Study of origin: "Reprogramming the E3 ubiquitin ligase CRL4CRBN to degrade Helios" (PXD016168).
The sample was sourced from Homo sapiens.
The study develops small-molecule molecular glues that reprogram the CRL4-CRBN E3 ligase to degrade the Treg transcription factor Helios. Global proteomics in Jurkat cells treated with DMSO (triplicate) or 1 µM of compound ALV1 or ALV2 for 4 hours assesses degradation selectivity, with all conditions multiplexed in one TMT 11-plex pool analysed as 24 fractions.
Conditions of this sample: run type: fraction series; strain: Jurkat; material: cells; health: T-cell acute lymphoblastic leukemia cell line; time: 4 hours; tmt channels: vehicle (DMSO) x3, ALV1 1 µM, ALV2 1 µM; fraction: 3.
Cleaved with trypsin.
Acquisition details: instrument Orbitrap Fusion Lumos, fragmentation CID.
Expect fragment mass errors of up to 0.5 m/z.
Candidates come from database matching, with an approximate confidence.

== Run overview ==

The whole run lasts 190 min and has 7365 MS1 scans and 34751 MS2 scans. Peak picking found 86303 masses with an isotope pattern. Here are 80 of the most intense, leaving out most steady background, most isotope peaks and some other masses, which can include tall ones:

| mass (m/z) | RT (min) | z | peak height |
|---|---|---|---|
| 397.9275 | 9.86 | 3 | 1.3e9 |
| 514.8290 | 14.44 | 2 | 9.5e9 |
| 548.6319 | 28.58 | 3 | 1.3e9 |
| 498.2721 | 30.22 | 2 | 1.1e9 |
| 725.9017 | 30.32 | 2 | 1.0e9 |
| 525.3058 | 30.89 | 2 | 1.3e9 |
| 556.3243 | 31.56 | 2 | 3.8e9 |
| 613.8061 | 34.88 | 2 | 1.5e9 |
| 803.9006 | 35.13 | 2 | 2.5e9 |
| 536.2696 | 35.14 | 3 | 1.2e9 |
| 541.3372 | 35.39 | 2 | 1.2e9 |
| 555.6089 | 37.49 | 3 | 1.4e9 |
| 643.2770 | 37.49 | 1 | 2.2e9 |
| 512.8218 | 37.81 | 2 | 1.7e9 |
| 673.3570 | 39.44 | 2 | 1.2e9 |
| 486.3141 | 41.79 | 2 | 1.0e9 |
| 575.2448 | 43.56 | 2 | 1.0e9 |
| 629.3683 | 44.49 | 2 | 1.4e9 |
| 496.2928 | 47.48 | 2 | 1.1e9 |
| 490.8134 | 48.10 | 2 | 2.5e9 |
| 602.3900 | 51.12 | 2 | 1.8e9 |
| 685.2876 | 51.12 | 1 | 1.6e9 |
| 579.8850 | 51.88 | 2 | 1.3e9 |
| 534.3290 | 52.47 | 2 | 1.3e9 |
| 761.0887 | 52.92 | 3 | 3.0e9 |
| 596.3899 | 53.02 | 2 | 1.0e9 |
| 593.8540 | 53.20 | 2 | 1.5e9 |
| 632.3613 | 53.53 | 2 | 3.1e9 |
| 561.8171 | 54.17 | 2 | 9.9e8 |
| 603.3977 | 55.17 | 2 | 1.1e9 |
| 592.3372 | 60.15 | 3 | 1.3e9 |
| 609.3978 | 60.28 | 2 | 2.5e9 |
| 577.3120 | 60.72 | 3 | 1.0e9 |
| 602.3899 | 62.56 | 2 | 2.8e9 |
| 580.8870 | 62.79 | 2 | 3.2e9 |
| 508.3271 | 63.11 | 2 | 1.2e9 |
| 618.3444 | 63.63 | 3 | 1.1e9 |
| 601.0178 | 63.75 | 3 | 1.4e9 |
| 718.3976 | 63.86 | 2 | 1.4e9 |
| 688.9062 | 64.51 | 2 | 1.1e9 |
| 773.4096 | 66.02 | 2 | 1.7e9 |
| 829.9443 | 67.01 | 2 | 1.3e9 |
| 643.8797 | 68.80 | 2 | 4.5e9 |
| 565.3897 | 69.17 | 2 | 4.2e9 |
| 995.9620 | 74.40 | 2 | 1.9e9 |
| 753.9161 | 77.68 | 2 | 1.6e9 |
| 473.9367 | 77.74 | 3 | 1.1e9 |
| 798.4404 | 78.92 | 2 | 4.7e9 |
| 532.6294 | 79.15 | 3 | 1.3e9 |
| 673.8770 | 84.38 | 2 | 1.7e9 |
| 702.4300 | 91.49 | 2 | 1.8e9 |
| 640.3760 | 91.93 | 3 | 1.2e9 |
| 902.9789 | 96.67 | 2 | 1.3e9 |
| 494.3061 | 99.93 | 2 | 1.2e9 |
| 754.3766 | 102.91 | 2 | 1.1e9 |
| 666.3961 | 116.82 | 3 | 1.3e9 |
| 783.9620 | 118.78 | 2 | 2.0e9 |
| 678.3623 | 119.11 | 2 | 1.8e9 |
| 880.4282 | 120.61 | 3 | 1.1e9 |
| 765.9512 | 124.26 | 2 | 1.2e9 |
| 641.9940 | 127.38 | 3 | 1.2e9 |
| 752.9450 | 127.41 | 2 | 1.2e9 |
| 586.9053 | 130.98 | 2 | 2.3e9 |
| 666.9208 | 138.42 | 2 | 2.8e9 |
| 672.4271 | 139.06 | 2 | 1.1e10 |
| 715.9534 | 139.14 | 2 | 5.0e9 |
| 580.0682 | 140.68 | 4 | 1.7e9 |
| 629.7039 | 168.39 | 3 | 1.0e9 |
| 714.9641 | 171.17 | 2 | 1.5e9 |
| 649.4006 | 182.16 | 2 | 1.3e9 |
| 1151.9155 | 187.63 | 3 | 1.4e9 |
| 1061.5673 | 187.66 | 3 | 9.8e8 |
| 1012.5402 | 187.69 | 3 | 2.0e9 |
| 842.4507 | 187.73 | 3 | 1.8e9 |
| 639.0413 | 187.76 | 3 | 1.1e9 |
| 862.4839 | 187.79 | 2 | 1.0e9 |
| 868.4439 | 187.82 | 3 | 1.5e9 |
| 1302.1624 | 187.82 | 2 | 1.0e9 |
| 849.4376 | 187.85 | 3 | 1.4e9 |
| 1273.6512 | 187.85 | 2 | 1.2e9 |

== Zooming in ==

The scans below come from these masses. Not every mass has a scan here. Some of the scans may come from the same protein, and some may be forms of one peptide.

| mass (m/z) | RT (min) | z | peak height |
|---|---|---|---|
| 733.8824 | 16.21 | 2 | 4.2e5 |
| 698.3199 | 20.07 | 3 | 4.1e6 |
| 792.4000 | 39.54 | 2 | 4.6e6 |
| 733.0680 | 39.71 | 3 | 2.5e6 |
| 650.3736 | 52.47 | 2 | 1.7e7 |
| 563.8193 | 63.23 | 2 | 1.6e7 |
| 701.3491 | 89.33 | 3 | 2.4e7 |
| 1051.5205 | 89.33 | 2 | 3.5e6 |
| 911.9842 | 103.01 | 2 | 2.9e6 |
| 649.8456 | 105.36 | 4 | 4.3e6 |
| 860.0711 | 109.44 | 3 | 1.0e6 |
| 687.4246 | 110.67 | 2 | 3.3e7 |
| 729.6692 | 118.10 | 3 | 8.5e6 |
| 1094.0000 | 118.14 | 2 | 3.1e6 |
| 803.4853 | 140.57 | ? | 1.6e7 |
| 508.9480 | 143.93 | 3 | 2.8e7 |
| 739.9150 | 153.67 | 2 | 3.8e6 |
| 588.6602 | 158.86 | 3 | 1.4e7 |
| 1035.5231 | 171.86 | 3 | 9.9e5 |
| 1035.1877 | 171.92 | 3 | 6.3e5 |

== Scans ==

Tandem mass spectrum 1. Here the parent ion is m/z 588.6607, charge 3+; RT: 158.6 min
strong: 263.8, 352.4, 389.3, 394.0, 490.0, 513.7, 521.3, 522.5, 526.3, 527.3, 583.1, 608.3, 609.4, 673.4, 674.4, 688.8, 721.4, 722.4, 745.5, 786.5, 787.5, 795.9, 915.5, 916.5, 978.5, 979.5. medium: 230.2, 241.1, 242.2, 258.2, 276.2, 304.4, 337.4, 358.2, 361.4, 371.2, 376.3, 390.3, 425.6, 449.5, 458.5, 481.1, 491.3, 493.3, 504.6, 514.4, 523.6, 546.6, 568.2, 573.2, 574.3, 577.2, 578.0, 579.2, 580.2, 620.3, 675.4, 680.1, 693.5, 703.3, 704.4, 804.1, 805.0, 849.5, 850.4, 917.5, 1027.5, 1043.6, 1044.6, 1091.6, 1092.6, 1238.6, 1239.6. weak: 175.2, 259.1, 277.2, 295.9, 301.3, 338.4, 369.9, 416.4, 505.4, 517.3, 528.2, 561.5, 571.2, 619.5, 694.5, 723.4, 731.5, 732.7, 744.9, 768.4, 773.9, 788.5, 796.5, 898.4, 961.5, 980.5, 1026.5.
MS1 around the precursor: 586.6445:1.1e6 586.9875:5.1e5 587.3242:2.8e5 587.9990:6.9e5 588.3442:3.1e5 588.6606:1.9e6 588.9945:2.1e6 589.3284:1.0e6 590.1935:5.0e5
Sequence: (tmt)-AGYSLQELFHLTR
Conf.: 99%
Fragment annotation: 175.2 (y1), 276.2 (y2), 389.3 (y3), 526.3 (y4), 263.8 (y4++), 673.4 (y5), 337.4 (y5++), 786.5 (y6), 394.0 (y6++), 915.5 (y7), 458.5 (y7++), 1043.6 (y8), 522.5 (y8++), 301.3 (b1), 358.2 (b2), 521.3 (b3), 608.3 (b4), 721.4 (b5), 361.4 (b5++), 849.5 (b6), 425.6 (b6++), 978.5 (b7), 490.0 (b7++), 1091.6 (b8), 546.6 (b8++), 1238.6 (b9), 688.8 (b10++), 744.9 (b11++), 795.9 (b12++), 258.2 (y2-H2O), 371.2 (y3-H2O), 768.4 (y6-H2O), 703.3 (b5-H2O), 493.3 (a3), 693.5 (a5), 390.3 (y3 13C), 527.3 (y4 13C), 609.4 (b4 13C)

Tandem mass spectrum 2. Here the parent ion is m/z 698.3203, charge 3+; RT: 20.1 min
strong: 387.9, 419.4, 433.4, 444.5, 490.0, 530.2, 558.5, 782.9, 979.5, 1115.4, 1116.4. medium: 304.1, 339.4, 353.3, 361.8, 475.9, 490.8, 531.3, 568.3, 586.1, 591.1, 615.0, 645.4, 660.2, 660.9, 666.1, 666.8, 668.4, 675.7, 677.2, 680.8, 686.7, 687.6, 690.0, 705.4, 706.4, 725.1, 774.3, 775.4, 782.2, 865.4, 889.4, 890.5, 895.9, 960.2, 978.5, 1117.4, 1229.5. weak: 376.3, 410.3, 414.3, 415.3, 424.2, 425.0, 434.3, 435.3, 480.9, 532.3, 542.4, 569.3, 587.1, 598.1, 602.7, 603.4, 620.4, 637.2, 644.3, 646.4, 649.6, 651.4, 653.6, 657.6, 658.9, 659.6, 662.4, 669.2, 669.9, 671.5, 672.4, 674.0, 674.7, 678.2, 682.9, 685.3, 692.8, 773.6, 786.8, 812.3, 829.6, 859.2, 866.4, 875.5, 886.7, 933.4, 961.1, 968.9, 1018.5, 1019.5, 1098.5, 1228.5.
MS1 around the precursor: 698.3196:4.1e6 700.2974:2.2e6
Sequence: (tmt)-PSPGHC(cam)LPEDEDPEER
Conf.: 99%
Fragment annotation: 304.1 (y2), 530.2 (y4), 645.4 (y5), 774.3 (y6), 387.9 (y6++), 889.4 (y7), 1115.4 (y9), 558.5 (y9++), 1228.5 (y10), 615.0 (y10++), 414.3 (b2), 568.3 (b4), 705.4 (b5), 353.3 (b5++), 865.4 (b6), 433.4 (b6++), 978.5 (b7), 490.0 (b7++), 725.1 (b11++), 782.2 (b12++), 895.9 (b14++), 531.3 (y4 13C), 569.3 (b4 13C), 775.4 (y6 13C), 866.4 (b6 13C)

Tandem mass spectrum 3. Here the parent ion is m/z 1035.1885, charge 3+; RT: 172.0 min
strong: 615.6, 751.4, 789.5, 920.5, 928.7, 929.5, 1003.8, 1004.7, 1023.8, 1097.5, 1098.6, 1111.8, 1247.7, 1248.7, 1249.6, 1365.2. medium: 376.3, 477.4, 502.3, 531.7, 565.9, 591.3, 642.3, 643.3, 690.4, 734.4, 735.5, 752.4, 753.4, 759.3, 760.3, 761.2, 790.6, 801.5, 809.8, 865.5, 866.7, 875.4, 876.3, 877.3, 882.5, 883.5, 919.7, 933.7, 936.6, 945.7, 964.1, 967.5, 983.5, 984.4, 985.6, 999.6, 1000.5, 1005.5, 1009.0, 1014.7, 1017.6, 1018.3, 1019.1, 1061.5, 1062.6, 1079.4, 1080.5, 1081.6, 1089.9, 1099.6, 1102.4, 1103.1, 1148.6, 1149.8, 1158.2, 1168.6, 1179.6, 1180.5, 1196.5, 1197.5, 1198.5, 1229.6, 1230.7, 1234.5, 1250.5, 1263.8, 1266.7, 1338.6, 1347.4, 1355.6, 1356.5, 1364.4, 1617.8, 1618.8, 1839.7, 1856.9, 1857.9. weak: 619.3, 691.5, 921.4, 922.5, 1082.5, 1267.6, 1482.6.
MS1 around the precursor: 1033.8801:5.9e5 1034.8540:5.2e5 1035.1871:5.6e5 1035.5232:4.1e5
Sequence: (tmt)-NFQAVSQGSVPSSVMSAVNTMC(cam)NTK(tmt) via the M+1 peak
Conf.: 95%
Fragment annotation: 376.3 (y1), 477.4 (y2), 751.4 (y4), 882.5 (y5), 983.5 (y6), 1097.5 (y7), 1196.5 (y8), 928.7 (y15++), 619.3 (b3), 690.4 (b4), 789.5 (b5), 1061.5 (b8), 1148.6 (b9), 1247.7 (b10), 1617.8 (b14), 809.8 (b14++), 875.4 (b15++), 1003.8 (b18++), 1364.4 (b24++), 734.4 (y4-NH3), 865.5 (y5-NH3), 1079.4 (y7-H2O), 1080.5 (y7-NH3), 1179.6 (y8-NH3), 919.7 (y15-H2O++), 1229.6 (b10-H2O), 1102.4 (b20-H2O++), 591.3 (y3 or a3), 752.4 (y4 13C), 790.6 (b5 13C), 883.5 (y5 13C), 1062.6 (b8 13C), 1081.6 (y7-NH3 13C)

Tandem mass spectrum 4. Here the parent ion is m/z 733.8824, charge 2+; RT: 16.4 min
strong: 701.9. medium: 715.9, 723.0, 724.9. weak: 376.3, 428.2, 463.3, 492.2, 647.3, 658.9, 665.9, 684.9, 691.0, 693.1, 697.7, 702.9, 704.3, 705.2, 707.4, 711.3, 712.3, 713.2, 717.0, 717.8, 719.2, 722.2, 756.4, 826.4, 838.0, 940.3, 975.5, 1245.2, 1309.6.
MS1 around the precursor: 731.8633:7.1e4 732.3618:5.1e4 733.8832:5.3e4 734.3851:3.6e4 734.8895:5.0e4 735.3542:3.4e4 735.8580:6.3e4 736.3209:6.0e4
Sequence: (tmt)-M(ox)DPNVSDSK(tmt)
Conf.: 90%
Not ruled out: (tmt)-PNAEDM(ox)TSK(tmt) - 5%
Fragment annotation for the first candidate: 376.3 (y1), 463.3 (y2), 975.5 (y7), 492.2 (b2), 647.3 (y4-H2O), 724.9 (precursor-H2O++)

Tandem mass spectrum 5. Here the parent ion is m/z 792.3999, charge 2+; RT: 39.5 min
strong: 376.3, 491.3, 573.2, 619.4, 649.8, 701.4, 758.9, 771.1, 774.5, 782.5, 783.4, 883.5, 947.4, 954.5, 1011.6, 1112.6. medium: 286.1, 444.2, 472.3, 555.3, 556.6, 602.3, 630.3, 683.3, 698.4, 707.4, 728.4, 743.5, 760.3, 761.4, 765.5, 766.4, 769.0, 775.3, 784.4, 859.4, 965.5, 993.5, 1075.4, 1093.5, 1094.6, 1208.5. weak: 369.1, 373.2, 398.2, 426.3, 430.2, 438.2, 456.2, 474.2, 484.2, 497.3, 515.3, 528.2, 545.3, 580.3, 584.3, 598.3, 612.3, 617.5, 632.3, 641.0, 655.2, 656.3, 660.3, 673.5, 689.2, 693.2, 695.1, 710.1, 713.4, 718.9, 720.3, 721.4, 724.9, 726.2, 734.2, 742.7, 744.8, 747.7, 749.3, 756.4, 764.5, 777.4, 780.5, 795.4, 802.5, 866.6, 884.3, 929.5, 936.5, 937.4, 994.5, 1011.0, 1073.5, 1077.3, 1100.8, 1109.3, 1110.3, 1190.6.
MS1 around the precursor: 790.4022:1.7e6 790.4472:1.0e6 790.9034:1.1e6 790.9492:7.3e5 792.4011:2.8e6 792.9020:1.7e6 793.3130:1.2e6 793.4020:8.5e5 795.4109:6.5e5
Sequence: VADWTGATYQDK(tmt)
Conf.: 99%
Fragment annotation: 376.3 (y1), 491.3 (y2), 619.4 (y3), 782.5 (y4), 883.5 (y5), 954.5 (y6), 1011.6 (y7), 1112.6 (y8), 649.8 (y9++), 707.4 (y10++), 286.1 (b3), 472.3 (b4), 573.2 (b5), 630.3 (b6), 701.4 (b7), 802.5 (b8), 965.5 (b9), 1093.5 (b10), 1208.5 (b11), 764.5 (y4-H2O), 765.5 (y4-NH3), 936.5 (y6-H2O), 993.5 (y7-H2O), 698.4 (y10-H2O++), 555.3 (b5-H2O), 612.3 (b6-H2O), 683.3 (b7-H2O), 947.4 (b9-H2O), 1075.4 (b10-H2O), 1190.6 (b11-H2O), 444.2 (a4), 545.3 (a5), 783.4 (precursor-H2O++)

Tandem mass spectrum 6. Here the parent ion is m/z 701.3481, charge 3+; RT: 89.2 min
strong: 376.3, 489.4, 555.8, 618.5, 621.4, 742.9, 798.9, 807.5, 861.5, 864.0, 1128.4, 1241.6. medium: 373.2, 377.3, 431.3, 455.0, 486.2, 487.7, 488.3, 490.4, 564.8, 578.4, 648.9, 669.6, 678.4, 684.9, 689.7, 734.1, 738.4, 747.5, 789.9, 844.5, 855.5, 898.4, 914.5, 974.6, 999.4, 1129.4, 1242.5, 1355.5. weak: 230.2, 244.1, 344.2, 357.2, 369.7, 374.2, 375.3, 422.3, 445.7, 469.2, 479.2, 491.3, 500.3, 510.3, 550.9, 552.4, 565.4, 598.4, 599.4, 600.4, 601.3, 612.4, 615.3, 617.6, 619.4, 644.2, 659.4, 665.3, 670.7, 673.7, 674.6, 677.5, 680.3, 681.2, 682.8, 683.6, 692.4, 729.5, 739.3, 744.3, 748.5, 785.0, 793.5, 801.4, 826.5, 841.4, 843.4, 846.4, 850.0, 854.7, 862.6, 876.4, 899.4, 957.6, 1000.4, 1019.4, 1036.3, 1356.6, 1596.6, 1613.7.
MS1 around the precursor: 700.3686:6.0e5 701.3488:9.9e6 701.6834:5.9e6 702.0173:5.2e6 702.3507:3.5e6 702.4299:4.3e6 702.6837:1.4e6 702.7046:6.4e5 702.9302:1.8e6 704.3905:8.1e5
Sequence: (tmt)-NSFC(cam)C(cam)TELNEEIK(tmt)
Conf.: 99%
Fragment annotation: 376.3 (y1), 489.4 (y2), 618.5 (y3), 747.5 (y4), 861.5 (y5), 974.6 (y6), 344.2 (b1), 578.4 (b3), 738.4 (b4), 898.4 (b5), 999.4 (b6), 500.3 (b6++), 1128.4 (b7), 564.8 (b7++), 1241.6 (b8), 621.4 (b8++), 1355.5 (b9), 678.4 (b9++), 742.9 (b10++), 1613.7 (b11), 807.5 (b11++), 864.0 (b12++), 600.4 (y3-H2O), 729.5 (y4-H2O), 843.4 (y5-H2O), 844.5 (y5-NH3), 957.6 (y6-NH3), 555.8 (b7-H2O++), 377.3 (y1 13C), 490.4 (y2 13C), 601.3 (y3-H2O 13C), 619.4 (y3 13C), 739.3 (b4 13C), 748.5 (y4 13C), 862.6 (y5 13C), 899.4 (b5 13C), 1000.4 (b6 13C), 1129.4 (b7 13C), 1242.5 (b8 13C), 1356.6 (b9 13C)

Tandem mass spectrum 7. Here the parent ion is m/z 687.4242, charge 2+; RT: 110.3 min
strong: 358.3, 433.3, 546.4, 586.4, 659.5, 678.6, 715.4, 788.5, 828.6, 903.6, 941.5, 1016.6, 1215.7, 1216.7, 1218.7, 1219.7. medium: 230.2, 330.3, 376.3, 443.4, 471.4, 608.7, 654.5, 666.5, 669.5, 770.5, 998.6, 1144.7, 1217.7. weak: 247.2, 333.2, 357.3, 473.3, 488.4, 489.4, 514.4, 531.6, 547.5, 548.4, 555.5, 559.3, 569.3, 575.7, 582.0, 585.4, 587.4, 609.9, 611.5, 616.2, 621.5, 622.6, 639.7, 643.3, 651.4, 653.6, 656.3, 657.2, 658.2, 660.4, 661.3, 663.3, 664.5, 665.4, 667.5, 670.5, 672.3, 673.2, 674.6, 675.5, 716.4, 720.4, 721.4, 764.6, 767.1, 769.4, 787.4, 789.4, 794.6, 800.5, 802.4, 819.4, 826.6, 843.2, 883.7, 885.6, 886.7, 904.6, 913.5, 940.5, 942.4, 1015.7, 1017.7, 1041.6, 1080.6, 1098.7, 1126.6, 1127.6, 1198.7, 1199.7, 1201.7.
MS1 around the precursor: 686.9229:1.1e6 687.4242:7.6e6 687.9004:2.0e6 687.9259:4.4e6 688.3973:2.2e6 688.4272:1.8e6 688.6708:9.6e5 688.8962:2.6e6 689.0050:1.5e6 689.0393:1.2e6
Sequence: (tmt)-QIDELLGK(tmt)
Conf.: 99%
Fragment annotation: 376.3 (y1), 433.3 (y2), 546.4 (y3), 659.5 (y4), 788.5 (y5), 903.6 (y6), 1016.6 (y7), 358.3 (b1), 471.4 (b2), 586.4 (b3), 715.4 (b4), 828.6 (b5), 941.5 (b6), 998.6 (b7), 770.5 (y5-H2O), 330.3 (a1), 443.4 (a2), 800.5 (a5), 913.5 (a6), 678.6 (precursor-H2O++), 547.5 (y3 13C), 587.4 (b3 13C), 660.4 (y4 13C), 716.4 (b4 13C), 789.4 (y5 13C), 904.6 (y6 13C), 942.4 (b6 13C), 1017.7 (y7 13C)

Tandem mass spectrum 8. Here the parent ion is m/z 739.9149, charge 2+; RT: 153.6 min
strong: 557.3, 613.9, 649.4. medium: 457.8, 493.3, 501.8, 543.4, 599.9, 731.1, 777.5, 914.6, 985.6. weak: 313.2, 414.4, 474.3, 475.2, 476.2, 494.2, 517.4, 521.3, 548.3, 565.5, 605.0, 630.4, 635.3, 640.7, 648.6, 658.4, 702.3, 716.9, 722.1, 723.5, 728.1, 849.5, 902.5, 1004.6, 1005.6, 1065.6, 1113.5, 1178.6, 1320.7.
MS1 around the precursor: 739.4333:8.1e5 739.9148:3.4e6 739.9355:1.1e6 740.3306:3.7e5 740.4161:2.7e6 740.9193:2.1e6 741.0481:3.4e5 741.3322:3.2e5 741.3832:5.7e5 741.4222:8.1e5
Sequence: (tmt)-SLSLFHAQLAY
Conf.: 99%
Fragment annotation: 702.3 (y6), 630.4 (b4), 777.5 (b5), 914.6 (b6), 457.8 (b6++), 985.6 (b7), 493.3 (b7++), 557.3 (b8++), 613.9 (b9++), 649.4 (b10++), 731.1 (precursor-H2O++)

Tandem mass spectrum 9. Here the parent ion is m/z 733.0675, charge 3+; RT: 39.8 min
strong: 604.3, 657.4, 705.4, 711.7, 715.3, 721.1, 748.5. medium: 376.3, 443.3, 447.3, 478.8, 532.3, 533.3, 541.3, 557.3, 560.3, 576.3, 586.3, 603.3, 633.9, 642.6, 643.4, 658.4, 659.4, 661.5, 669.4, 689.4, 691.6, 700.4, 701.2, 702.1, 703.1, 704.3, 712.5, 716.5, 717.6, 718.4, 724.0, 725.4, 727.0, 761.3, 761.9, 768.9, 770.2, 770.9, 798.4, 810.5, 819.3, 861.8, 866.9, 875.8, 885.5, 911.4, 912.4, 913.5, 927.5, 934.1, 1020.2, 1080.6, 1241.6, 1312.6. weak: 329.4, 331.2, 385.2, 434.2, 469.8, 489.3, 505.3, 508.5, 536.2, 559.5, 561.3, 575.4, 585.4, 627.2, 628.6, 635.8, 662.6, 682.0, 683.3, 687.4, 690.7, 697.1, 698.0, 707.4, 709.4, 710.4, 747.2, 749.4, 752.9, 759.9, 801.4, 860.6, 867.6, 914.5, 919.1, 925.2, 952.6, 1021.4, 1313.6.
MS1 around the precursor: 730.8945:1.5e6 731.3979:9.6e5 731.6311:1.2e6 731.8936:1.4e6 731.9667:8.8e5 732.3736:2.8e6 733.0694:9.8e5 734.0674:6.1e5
Sequence: (tmt)-TPIQEEQADAHSTLAK(tmt)
Conf.: 99%
Fragment annotation: 376.3 (y1), 447.3 (y2), 560.3 (y3), 661.5 (y4), 748.5 (y5), 635.8 (y10++), 700.4 (y11++), 934.1 (y15++), 331.2 (b1), 541.3 (b3), 669.4 (b4), 798.4 (b5), 927.5 (b6), 1241.6 (b9), 1312.6 (b10), 725.4 (b11++), 768.9 (b12++), 911.4 (b15++), 716.5 (b11-H2O++), 810.5 (b13-H2O++), 561.3 (y3 13C), 662.6 (y4 13C), 749.4 (y5 13C), 1313.6 (b10 13C)

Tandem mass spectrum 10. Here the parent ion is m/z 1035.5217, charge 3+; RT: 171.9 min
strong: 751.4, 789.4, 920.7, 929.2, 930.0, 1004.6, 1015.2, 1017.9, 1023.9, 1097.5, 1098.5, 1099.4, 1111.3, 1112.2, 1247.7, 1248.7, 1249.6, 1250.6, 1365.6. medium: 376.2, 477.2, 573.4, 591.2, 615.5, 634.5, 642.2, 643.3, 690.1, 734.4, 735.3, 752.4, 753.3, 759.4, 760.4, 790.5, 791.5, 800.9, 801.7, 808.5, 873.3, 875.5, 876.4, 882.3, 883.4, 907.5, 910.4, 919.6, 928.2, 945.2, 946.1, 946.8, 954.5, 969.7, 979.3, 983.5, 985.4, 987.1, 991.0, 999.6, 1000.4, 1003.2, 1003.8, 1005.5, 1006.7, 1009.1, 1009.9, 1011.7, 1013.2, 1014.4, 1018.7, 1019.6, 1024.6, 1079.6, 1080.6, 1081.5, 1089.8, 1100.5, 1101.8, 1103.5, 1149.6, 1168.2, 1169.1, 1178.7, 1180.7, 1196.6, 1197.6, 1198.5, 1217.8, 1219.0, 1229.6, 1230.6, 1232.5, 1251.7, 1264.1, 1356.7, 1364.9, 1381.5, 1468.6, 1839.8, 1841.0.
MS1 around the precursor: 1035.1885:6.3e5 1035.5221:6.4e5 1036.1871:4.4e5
Sequence: (tmt)-NFQAVSQGSVPSSVMSAVNTMC(cam)NTK(tmt) via the M+2 peak
Conf.: 70%
Not ruled out: (tmt)-NFQAVSQ(deam)GSVPSSVMSAVNTMC(cam)NTK(tmt) via the M+1 peak - 20%
Fragment annotation for the first candidate: 376.2 (y1), 477.2 (y2), 751.4 (y4), 882.3 (y5), 983.5 (y6), 1097.5 (y7), 1196.6 (y8), 634.5 (y9++), 789.4 (b5), 876.4 (b6), 1004.6 (b7), 1247.7 (b10), 760.4 (b13++), 954.5 (b17++), 1003.8 (b18++), 1111.3 (b20++), 573.4 (y3-H2O), 734.4 (y4-NH3), 1468.6 (y11-NH3), 919.6 (y15-H2O++), 1229.6 (b10-H2O), 1230.6 (b10-NH3), 591.2 (y3 or a3), 1005.5 (b7 13C), 1197.6 (y8 13C)

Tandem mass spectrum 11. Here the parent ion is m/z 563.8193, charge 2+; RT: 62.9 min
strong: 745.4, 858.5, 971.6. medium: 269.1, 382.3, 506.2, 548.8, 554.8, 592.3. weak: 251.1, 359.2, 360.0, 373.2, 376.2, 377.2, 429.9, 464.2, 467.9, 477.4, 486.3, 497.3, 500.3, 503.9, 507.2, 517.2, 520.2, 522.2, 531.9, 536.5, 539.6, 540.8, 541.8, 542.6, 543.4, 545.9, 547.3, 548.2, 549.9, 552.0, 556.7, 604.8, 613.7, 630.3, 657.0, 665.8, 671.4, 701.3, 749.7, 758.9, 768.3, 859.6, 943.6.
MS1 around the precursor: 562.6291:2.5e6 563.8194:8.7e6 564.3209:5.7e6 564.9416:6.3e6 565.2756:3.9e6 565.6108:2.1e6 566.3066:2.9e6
Sequence: none found

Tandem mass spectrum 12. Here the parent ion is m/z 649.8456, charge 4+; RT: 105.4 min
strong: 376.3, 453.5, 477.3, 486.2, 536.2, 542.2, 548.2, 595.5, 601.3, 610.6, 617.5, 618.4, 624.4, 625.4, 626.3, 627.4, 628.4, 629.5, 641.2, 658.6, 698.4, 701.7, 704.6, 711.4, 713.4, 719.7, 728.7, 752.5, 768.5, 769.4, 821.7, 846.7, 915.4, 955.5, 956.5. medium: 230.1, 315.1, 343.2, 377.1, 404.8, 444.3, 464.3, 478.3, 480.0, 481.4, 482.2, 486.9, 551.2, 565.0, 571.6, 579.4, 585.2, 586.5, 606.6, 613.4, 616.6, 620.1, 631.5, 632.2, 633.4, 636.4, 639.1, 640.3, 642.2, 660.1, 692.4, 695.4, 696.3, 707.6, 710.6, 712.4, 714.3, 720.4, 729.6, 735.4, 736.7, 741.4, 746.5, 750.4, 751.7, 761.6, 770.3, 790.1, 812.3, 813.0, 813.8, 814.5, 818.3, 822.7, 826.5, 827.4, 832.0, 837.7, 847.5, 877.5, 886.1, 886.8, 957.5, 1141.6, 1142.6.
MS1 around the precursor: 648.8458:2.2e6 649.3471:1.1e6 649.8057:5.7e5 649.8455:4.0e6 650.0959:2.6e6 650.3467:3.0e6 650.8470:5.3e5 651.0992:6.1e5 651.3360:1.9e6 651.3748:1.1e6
Sequence: (tmt)-IPADSLEWHENLGHGSFTK(tmt)
Conf.: 99%
Fragment annotation: 376.3 (y1), 477.3 (y2), 624.4 (y3), 711.4 (y4), 768.5 (y5), 595.5 (y9++), 660.1 (y10++), 728.7 (y11++), 821.7 (y12++), 548.2 (y12+++), 886.1 (y13++), 343.2 (b1), 626.3 (b4), 713.4 (b5), 826.5 (b6), 955.5 (b7), 1141.6 (b8), 704.6 (b10++), 761.6 (b11++), 818.3 (b12++), 846.7 (b13++), 610.6 (b14+++), 629.5 (b15+++), 658.6 (b16+++), 750.4 (y5-H2O), 695.4 (b5-H2O or b10-H2O++), 752.5 (b11-H2O++ or y18+++), 377.1 (y1 13C), 478.3 (y2 13C), 627.4 (b4 13C), 712.4 (y4 13C), 714.3 (b5 13C), 769.4 (y5 13C), 956.5 (b7 13C), 1142.6 (b8 13C)

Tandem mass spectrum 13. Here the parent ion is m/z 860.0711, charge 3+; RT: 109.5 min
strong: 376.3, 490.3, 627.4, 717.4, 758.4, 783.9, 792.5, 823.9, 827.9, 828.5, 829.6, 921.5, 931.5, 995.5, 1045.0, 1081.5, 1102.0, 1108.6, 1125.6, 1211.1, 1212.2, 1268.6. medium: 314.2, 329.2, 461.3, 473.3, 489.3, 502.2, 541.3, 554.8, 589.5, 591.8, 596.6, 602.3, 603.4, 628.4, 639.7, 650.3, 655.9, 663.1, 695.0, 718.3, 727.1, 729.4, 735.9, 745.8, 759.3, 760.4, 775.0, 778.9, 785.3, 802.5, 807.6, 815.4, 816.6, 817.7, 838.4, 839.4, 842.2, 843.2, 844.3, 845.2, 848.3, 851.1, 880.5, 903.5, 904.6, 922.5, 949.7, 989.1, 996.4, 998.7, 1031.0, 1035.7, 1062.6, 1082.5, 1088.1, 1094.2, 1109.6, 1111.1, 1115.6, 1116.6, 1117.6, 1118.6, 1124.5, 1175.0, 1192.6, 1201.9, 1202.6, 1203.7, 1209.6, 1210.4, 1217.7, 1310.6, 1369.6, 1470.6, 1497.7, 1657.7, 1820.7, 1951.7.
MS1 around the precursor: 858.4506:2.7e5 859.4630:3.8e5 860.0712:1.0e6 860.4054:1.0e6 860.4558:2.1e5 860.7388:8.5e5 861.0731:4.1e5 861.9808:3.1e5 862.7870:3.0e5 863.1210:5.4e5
Sequence: (tmt)-VC(cam)LDYDLC(cam)TQC(cam)YMHNK(tmt)
Conf.: 99%
Fragment annotation: 376.3 (y1), 490.3 (y2), 627.4 (y3), 314.2 (y3++), 758.4 (y4), 921.5 (y5), 1081.5 (y6), 541.3 (y6++), 1209.6 (y7), 1310.6 (y8), 655.9 (y8++), 1470.6 (y9), 735.9 (y9++), 792.5 (y10++), 931.5 (y12++), 989.1 (y13++), 1125.6 (y15++), 329.2 (b1), 489.3 (b2), 602.3 (b3), 717.4 (b4), 880.5 (b5), 995.5 (b6), 1108.6 (b7), 554.8 (b7++), 1268.6 (b8), 1369.6 (b9), 1497.7 (b10), 1657.7 (b11), 829.6 (b11++), 1820.7 (b12), 1951.7 (b13), 1045.0 (b14++), 1102.0 (b15++), 473.3 (y2-NH3), 903.5 (y5-H2O), 904.6 (y5-NH3), 1192.6 (y7-NH3), 1116.6 (y15-H2O++), 628.4 (y3 13C), 718.3 (b4 13C), 759.3 (y4 13C), 922.5 (y5 13C), 996.4 (b6 13C), 1082.5 (y6 13C), 1109.6 (b7 13C)

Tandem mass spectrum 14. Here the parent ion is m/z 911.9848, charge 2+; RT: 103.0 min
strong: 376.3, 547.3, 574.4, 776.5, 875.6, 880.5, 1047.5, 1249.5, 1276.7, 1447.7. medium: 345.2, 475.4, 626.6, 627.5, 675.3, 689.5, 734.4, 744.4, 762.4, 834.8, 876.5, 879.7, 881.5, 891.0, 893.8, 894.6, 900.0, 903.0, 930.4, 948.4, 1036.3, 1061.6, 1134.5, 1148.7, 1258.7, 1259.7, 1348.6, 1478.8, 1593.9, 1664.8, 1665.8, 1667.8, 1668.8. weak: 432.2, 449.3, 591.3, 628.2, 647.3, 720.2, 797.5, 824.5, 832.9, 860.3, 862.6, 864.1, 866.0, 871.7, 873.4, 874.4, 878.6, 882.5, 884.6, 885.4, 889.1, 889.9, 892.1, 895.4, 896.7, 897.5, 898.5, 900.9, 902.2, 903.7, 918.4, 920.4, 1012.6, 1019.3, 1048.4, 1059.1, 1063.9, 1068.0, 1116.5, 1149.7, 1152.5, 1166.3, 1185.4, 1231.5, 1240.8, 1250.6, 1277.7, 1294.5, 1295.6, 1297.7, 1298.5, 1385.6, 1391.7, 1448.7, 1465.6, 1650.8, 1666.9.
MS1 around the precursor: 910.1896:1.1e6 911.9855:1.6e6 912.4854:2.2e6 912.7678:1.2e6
Sequence: (tmt)-DSDQSWVSDVVK(tmt)
Conf.: 99%
Fragment annotation: 376.3 (y1), 475.4 (y2), 574.4 (y3), 689.5 (y4), 776.5 (y5), 875.6 (y6), 1061.6 (y7), 1148.7 (y8), 1276.7 (y9), 1391.7 (y10), 1478.8 (y11), 345.2 (b1), 432.2 (b2), 547.3 (b3), 675.3 (b4), 762.4 (b5), 948.4 (b6), 1047.5 (b7), 1134.5 (b8), 1249.5 (b9), 1348.6 (b10), 1447.7 (b11), 1258.7 (y9-H2O), 1259.7 (y9-NH3), 744.4 (b5-H2O), 930.4 (b6-H2O), 1116.5 (b8-H2O), 1231.5 (b9-H2O), 647.3 (a4), 734.4 (a5), 903.0 (precursor-H2O++), 876.5 (y6 13C), 1048.4 (b7 13C), 1149.7 (y8 13C), 1250.6 (b9 13C), 1277.7 (y9 13C), 1448.7 (b11 13C)

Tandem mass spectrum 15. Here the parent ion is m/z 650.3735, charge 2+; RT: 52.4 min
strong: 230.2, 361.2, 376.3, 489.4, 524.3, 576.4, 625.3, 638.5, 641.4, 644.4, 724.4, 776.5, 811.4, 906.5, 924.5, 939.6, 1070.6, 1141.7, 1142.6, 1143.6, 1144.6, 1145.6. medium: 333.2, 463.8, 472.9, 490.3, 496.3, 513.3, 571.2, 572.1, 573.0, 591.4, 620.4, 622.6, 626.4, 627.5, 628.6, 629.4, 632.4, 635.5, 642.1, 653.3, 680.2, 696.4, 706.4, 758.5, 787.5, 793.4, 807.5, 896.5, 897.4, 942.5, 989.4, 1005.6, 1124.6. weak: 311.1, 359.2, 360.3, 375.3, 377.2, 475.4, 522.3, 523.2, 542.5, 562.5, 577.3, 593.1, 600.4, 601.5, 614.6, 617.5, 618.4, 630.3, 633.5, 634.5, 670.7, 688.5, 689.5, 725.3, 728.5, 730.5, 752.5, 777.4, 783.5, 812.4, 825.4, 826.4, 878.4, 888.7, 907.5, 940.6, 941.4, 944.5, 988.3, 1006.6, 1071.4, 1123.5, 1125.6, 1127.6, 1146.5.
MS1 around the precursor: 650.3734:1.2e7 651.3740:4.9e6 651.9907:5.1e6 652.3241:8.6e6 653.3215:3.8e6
Sequence: (tmt)-MYEASIK(tmt)
Conf.: 99%
Fragment annotation: 376.3 (y1), 489.4 (y2), 576.4 (y3), 776.5 (y5), 939.6 (y6), 361.2 (b1), 524.3 (b2), 653.3 (b3), 724.4 (b4), 811.4 (b5), 924.5 (b6), 359.2 (y1-NH3), 629.4 (y4-H2O), 758.5 (y5-H2O), 706.4 (b4-H2O), 793.4 (b5-H2O), 333.2 (a1), 496.3 (a2), 625.3 (a3), 696.4 (a4), 896.5 (a6), 641.4 (precursor-H2O++), 377.2 (y1 13C), 490.3 (y2 13C), 577.3 (y3 13C), 630.3 (y4-H2O 13C), 725.3 (b4 13C), 777.4 (y5 13C), 812.4 (b5 13C), 940.6 (y6 13C)

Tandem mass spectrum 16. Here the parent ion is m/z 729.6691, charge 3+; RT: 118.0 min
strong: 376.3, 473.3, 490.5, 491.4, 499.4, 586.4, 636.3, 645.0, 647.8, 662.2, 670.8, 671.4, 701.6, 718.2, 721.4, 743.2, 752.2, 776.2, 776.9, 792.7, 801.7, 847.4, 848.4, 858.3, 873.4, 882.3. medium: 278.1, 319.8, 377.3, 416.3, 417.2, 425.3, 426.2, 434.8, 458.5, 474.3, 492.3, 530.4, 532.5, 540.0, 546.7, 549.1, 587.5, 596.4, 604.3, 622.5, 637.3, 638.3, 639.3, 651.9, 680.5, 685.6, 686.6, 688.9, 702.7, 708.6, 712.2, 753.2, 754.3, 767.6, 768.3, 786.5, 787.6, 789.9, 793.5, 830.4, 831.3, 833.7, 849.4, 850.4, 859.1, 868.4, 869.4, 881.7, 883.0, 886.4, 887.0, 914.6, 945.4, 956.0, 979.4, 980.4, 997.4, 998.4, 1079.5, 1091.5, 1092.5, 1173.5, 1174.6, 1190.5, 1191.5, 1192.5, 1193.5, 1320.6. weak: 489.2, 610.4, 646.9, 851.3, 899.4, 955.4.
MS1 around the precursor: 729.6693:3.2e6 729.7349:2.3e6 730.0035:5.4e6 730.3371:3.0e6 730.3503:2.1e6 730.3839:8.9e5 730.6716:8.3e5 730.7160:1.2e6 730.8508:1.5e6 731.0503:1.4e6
Sequence: YNFPNPNPFVEDDM(ox)DK(tmt)
Conf.: 99%
Fragment annotation: 376.3 (y1), 491.4 (y2), 319.8 (y3++), 868.4 (y5), 434.8 (y5++), 997.4 (y6), 499.4 (y6++), 549.1 (y7++), 622.5 (y8++), 670.8 (y9++), 833.7 (y12++), 882.3 (y13++), 955.4 (y14++), 278.1 (b2), 425.3 (b3), 636.3 (b5), 847.4 (b7), 1091.5 (b9), 1190.5 (b10), 718.2 (b12++), 979.4 (y6-H2O), 980.4 (y6-NH3), 1079.5 (y7-NH3), 830.4 (b7-NH3), 492.3 (y2 13C), 869.4 (y5 13C)

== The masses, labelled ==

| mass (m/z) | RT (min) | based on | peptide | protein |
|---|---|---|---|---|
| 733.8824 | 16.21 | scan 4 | (tmt)-M(ox)DPNVSDSK(tmt) | JMJD1C |
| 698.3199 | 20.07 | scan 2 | (tmt)-PSPGHC(cam)LPEDEDPEER | RPAP1 |
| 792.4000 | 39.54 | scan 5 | VADWTGATYQDK(tmt) | EIF3D |
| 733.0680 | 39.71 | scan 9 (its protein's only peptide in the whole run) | (tmt)-TPIQEEQADAHSTLAK(tmt) | TNFRSF4 (rests on one peptide) |
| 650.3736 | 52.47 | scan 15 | (tmt)-MYEASIK(tmt) | ARID4B |
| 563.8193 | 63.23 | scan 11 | unknown | - |
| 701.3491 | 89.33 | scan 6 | (tmt)-NSFC(cam)C(cam)TELNEEIK(tmt) | SETD2 |
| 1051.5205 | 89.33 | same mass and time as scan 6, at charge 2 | (tmt)-NSFC(cam)C(cam)TELNEEIK(tmt) | SETD2 |
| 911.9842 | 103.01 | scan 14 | (tmt)-DSDQSWVSDVVK(tmt) | JMJD1C |
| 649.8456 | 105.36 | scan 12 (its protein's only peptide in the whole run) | (tmt)-IPADSLEWHENLGHGSFTK(tmt) | JAK3 (rests on one peptide) |
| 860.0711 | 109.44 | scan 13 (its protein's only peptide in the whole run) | (tmt)-VC(cam)LDYDLC(cam)TQC(cam)YMHNK(tmt) | MIB2 (rests on one peptide) |
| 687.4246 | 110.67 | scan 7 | (tmt)-QIDELLGK(tmt) | ARID4B |
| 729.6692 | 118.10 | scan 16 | YNFPNPNPFVEDDM(ox)DK(tmt) | EIF3D |
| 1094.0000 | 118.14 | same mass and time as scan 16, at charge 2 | YNFPNPNPFVEDDM(ox)DK(tmt) | EIF3D |
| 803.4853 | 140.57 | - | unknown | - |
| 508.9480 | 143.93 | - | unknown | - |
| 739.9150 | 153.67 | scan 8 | (tmt)-SLSLFHAQLAY | PPP2R5E |
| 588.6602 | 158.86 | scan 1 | (tmt)-AGYSLQELFHLTR | RPAP1 |
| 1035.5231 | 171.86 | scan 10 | (tmt)-NFQAVSQGSVPSSVMSAVNTMC(cam)NTK(tmt) via the M+2 peak (uncertain) | JMJD1C |
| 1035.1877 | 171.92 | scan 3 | (tmt)-NFQAVSQGSVPSSVMSAVNTMC(cam)NTK(tmt) via the M+1 peak | JMJD1C |

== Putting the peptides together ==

- Scans 1 and 2: 2 peptides of RNA polymerase II-associated protein 1 (RPAP1, Q9BWH6). These scans cover residues 79-94 and 388-400 of its 1393 residues.
- Scans 3, 4, 10 and 14: 3 peptides of Probable JmjC domain-containing histone demethylation protein 2C (JMJD1C, Q15652). These scans cover residues 537-545, 560-571 and 1371-1395 of its 2540 residues.
- Scans 5 and 16: 2 peptides of Eukaryotic translation initiation factor 3 subunit D (EIF3D, O15371). These scans cover residues 42-53 and 335-350 of its 548 residues.
- Scans 7 and 15: 2 peptides of AT-rich interactive domain-containing protein 4B (ARID4B, Q4LE39). These scans cover residues 168-175 and 587-593 of its 1312 residues.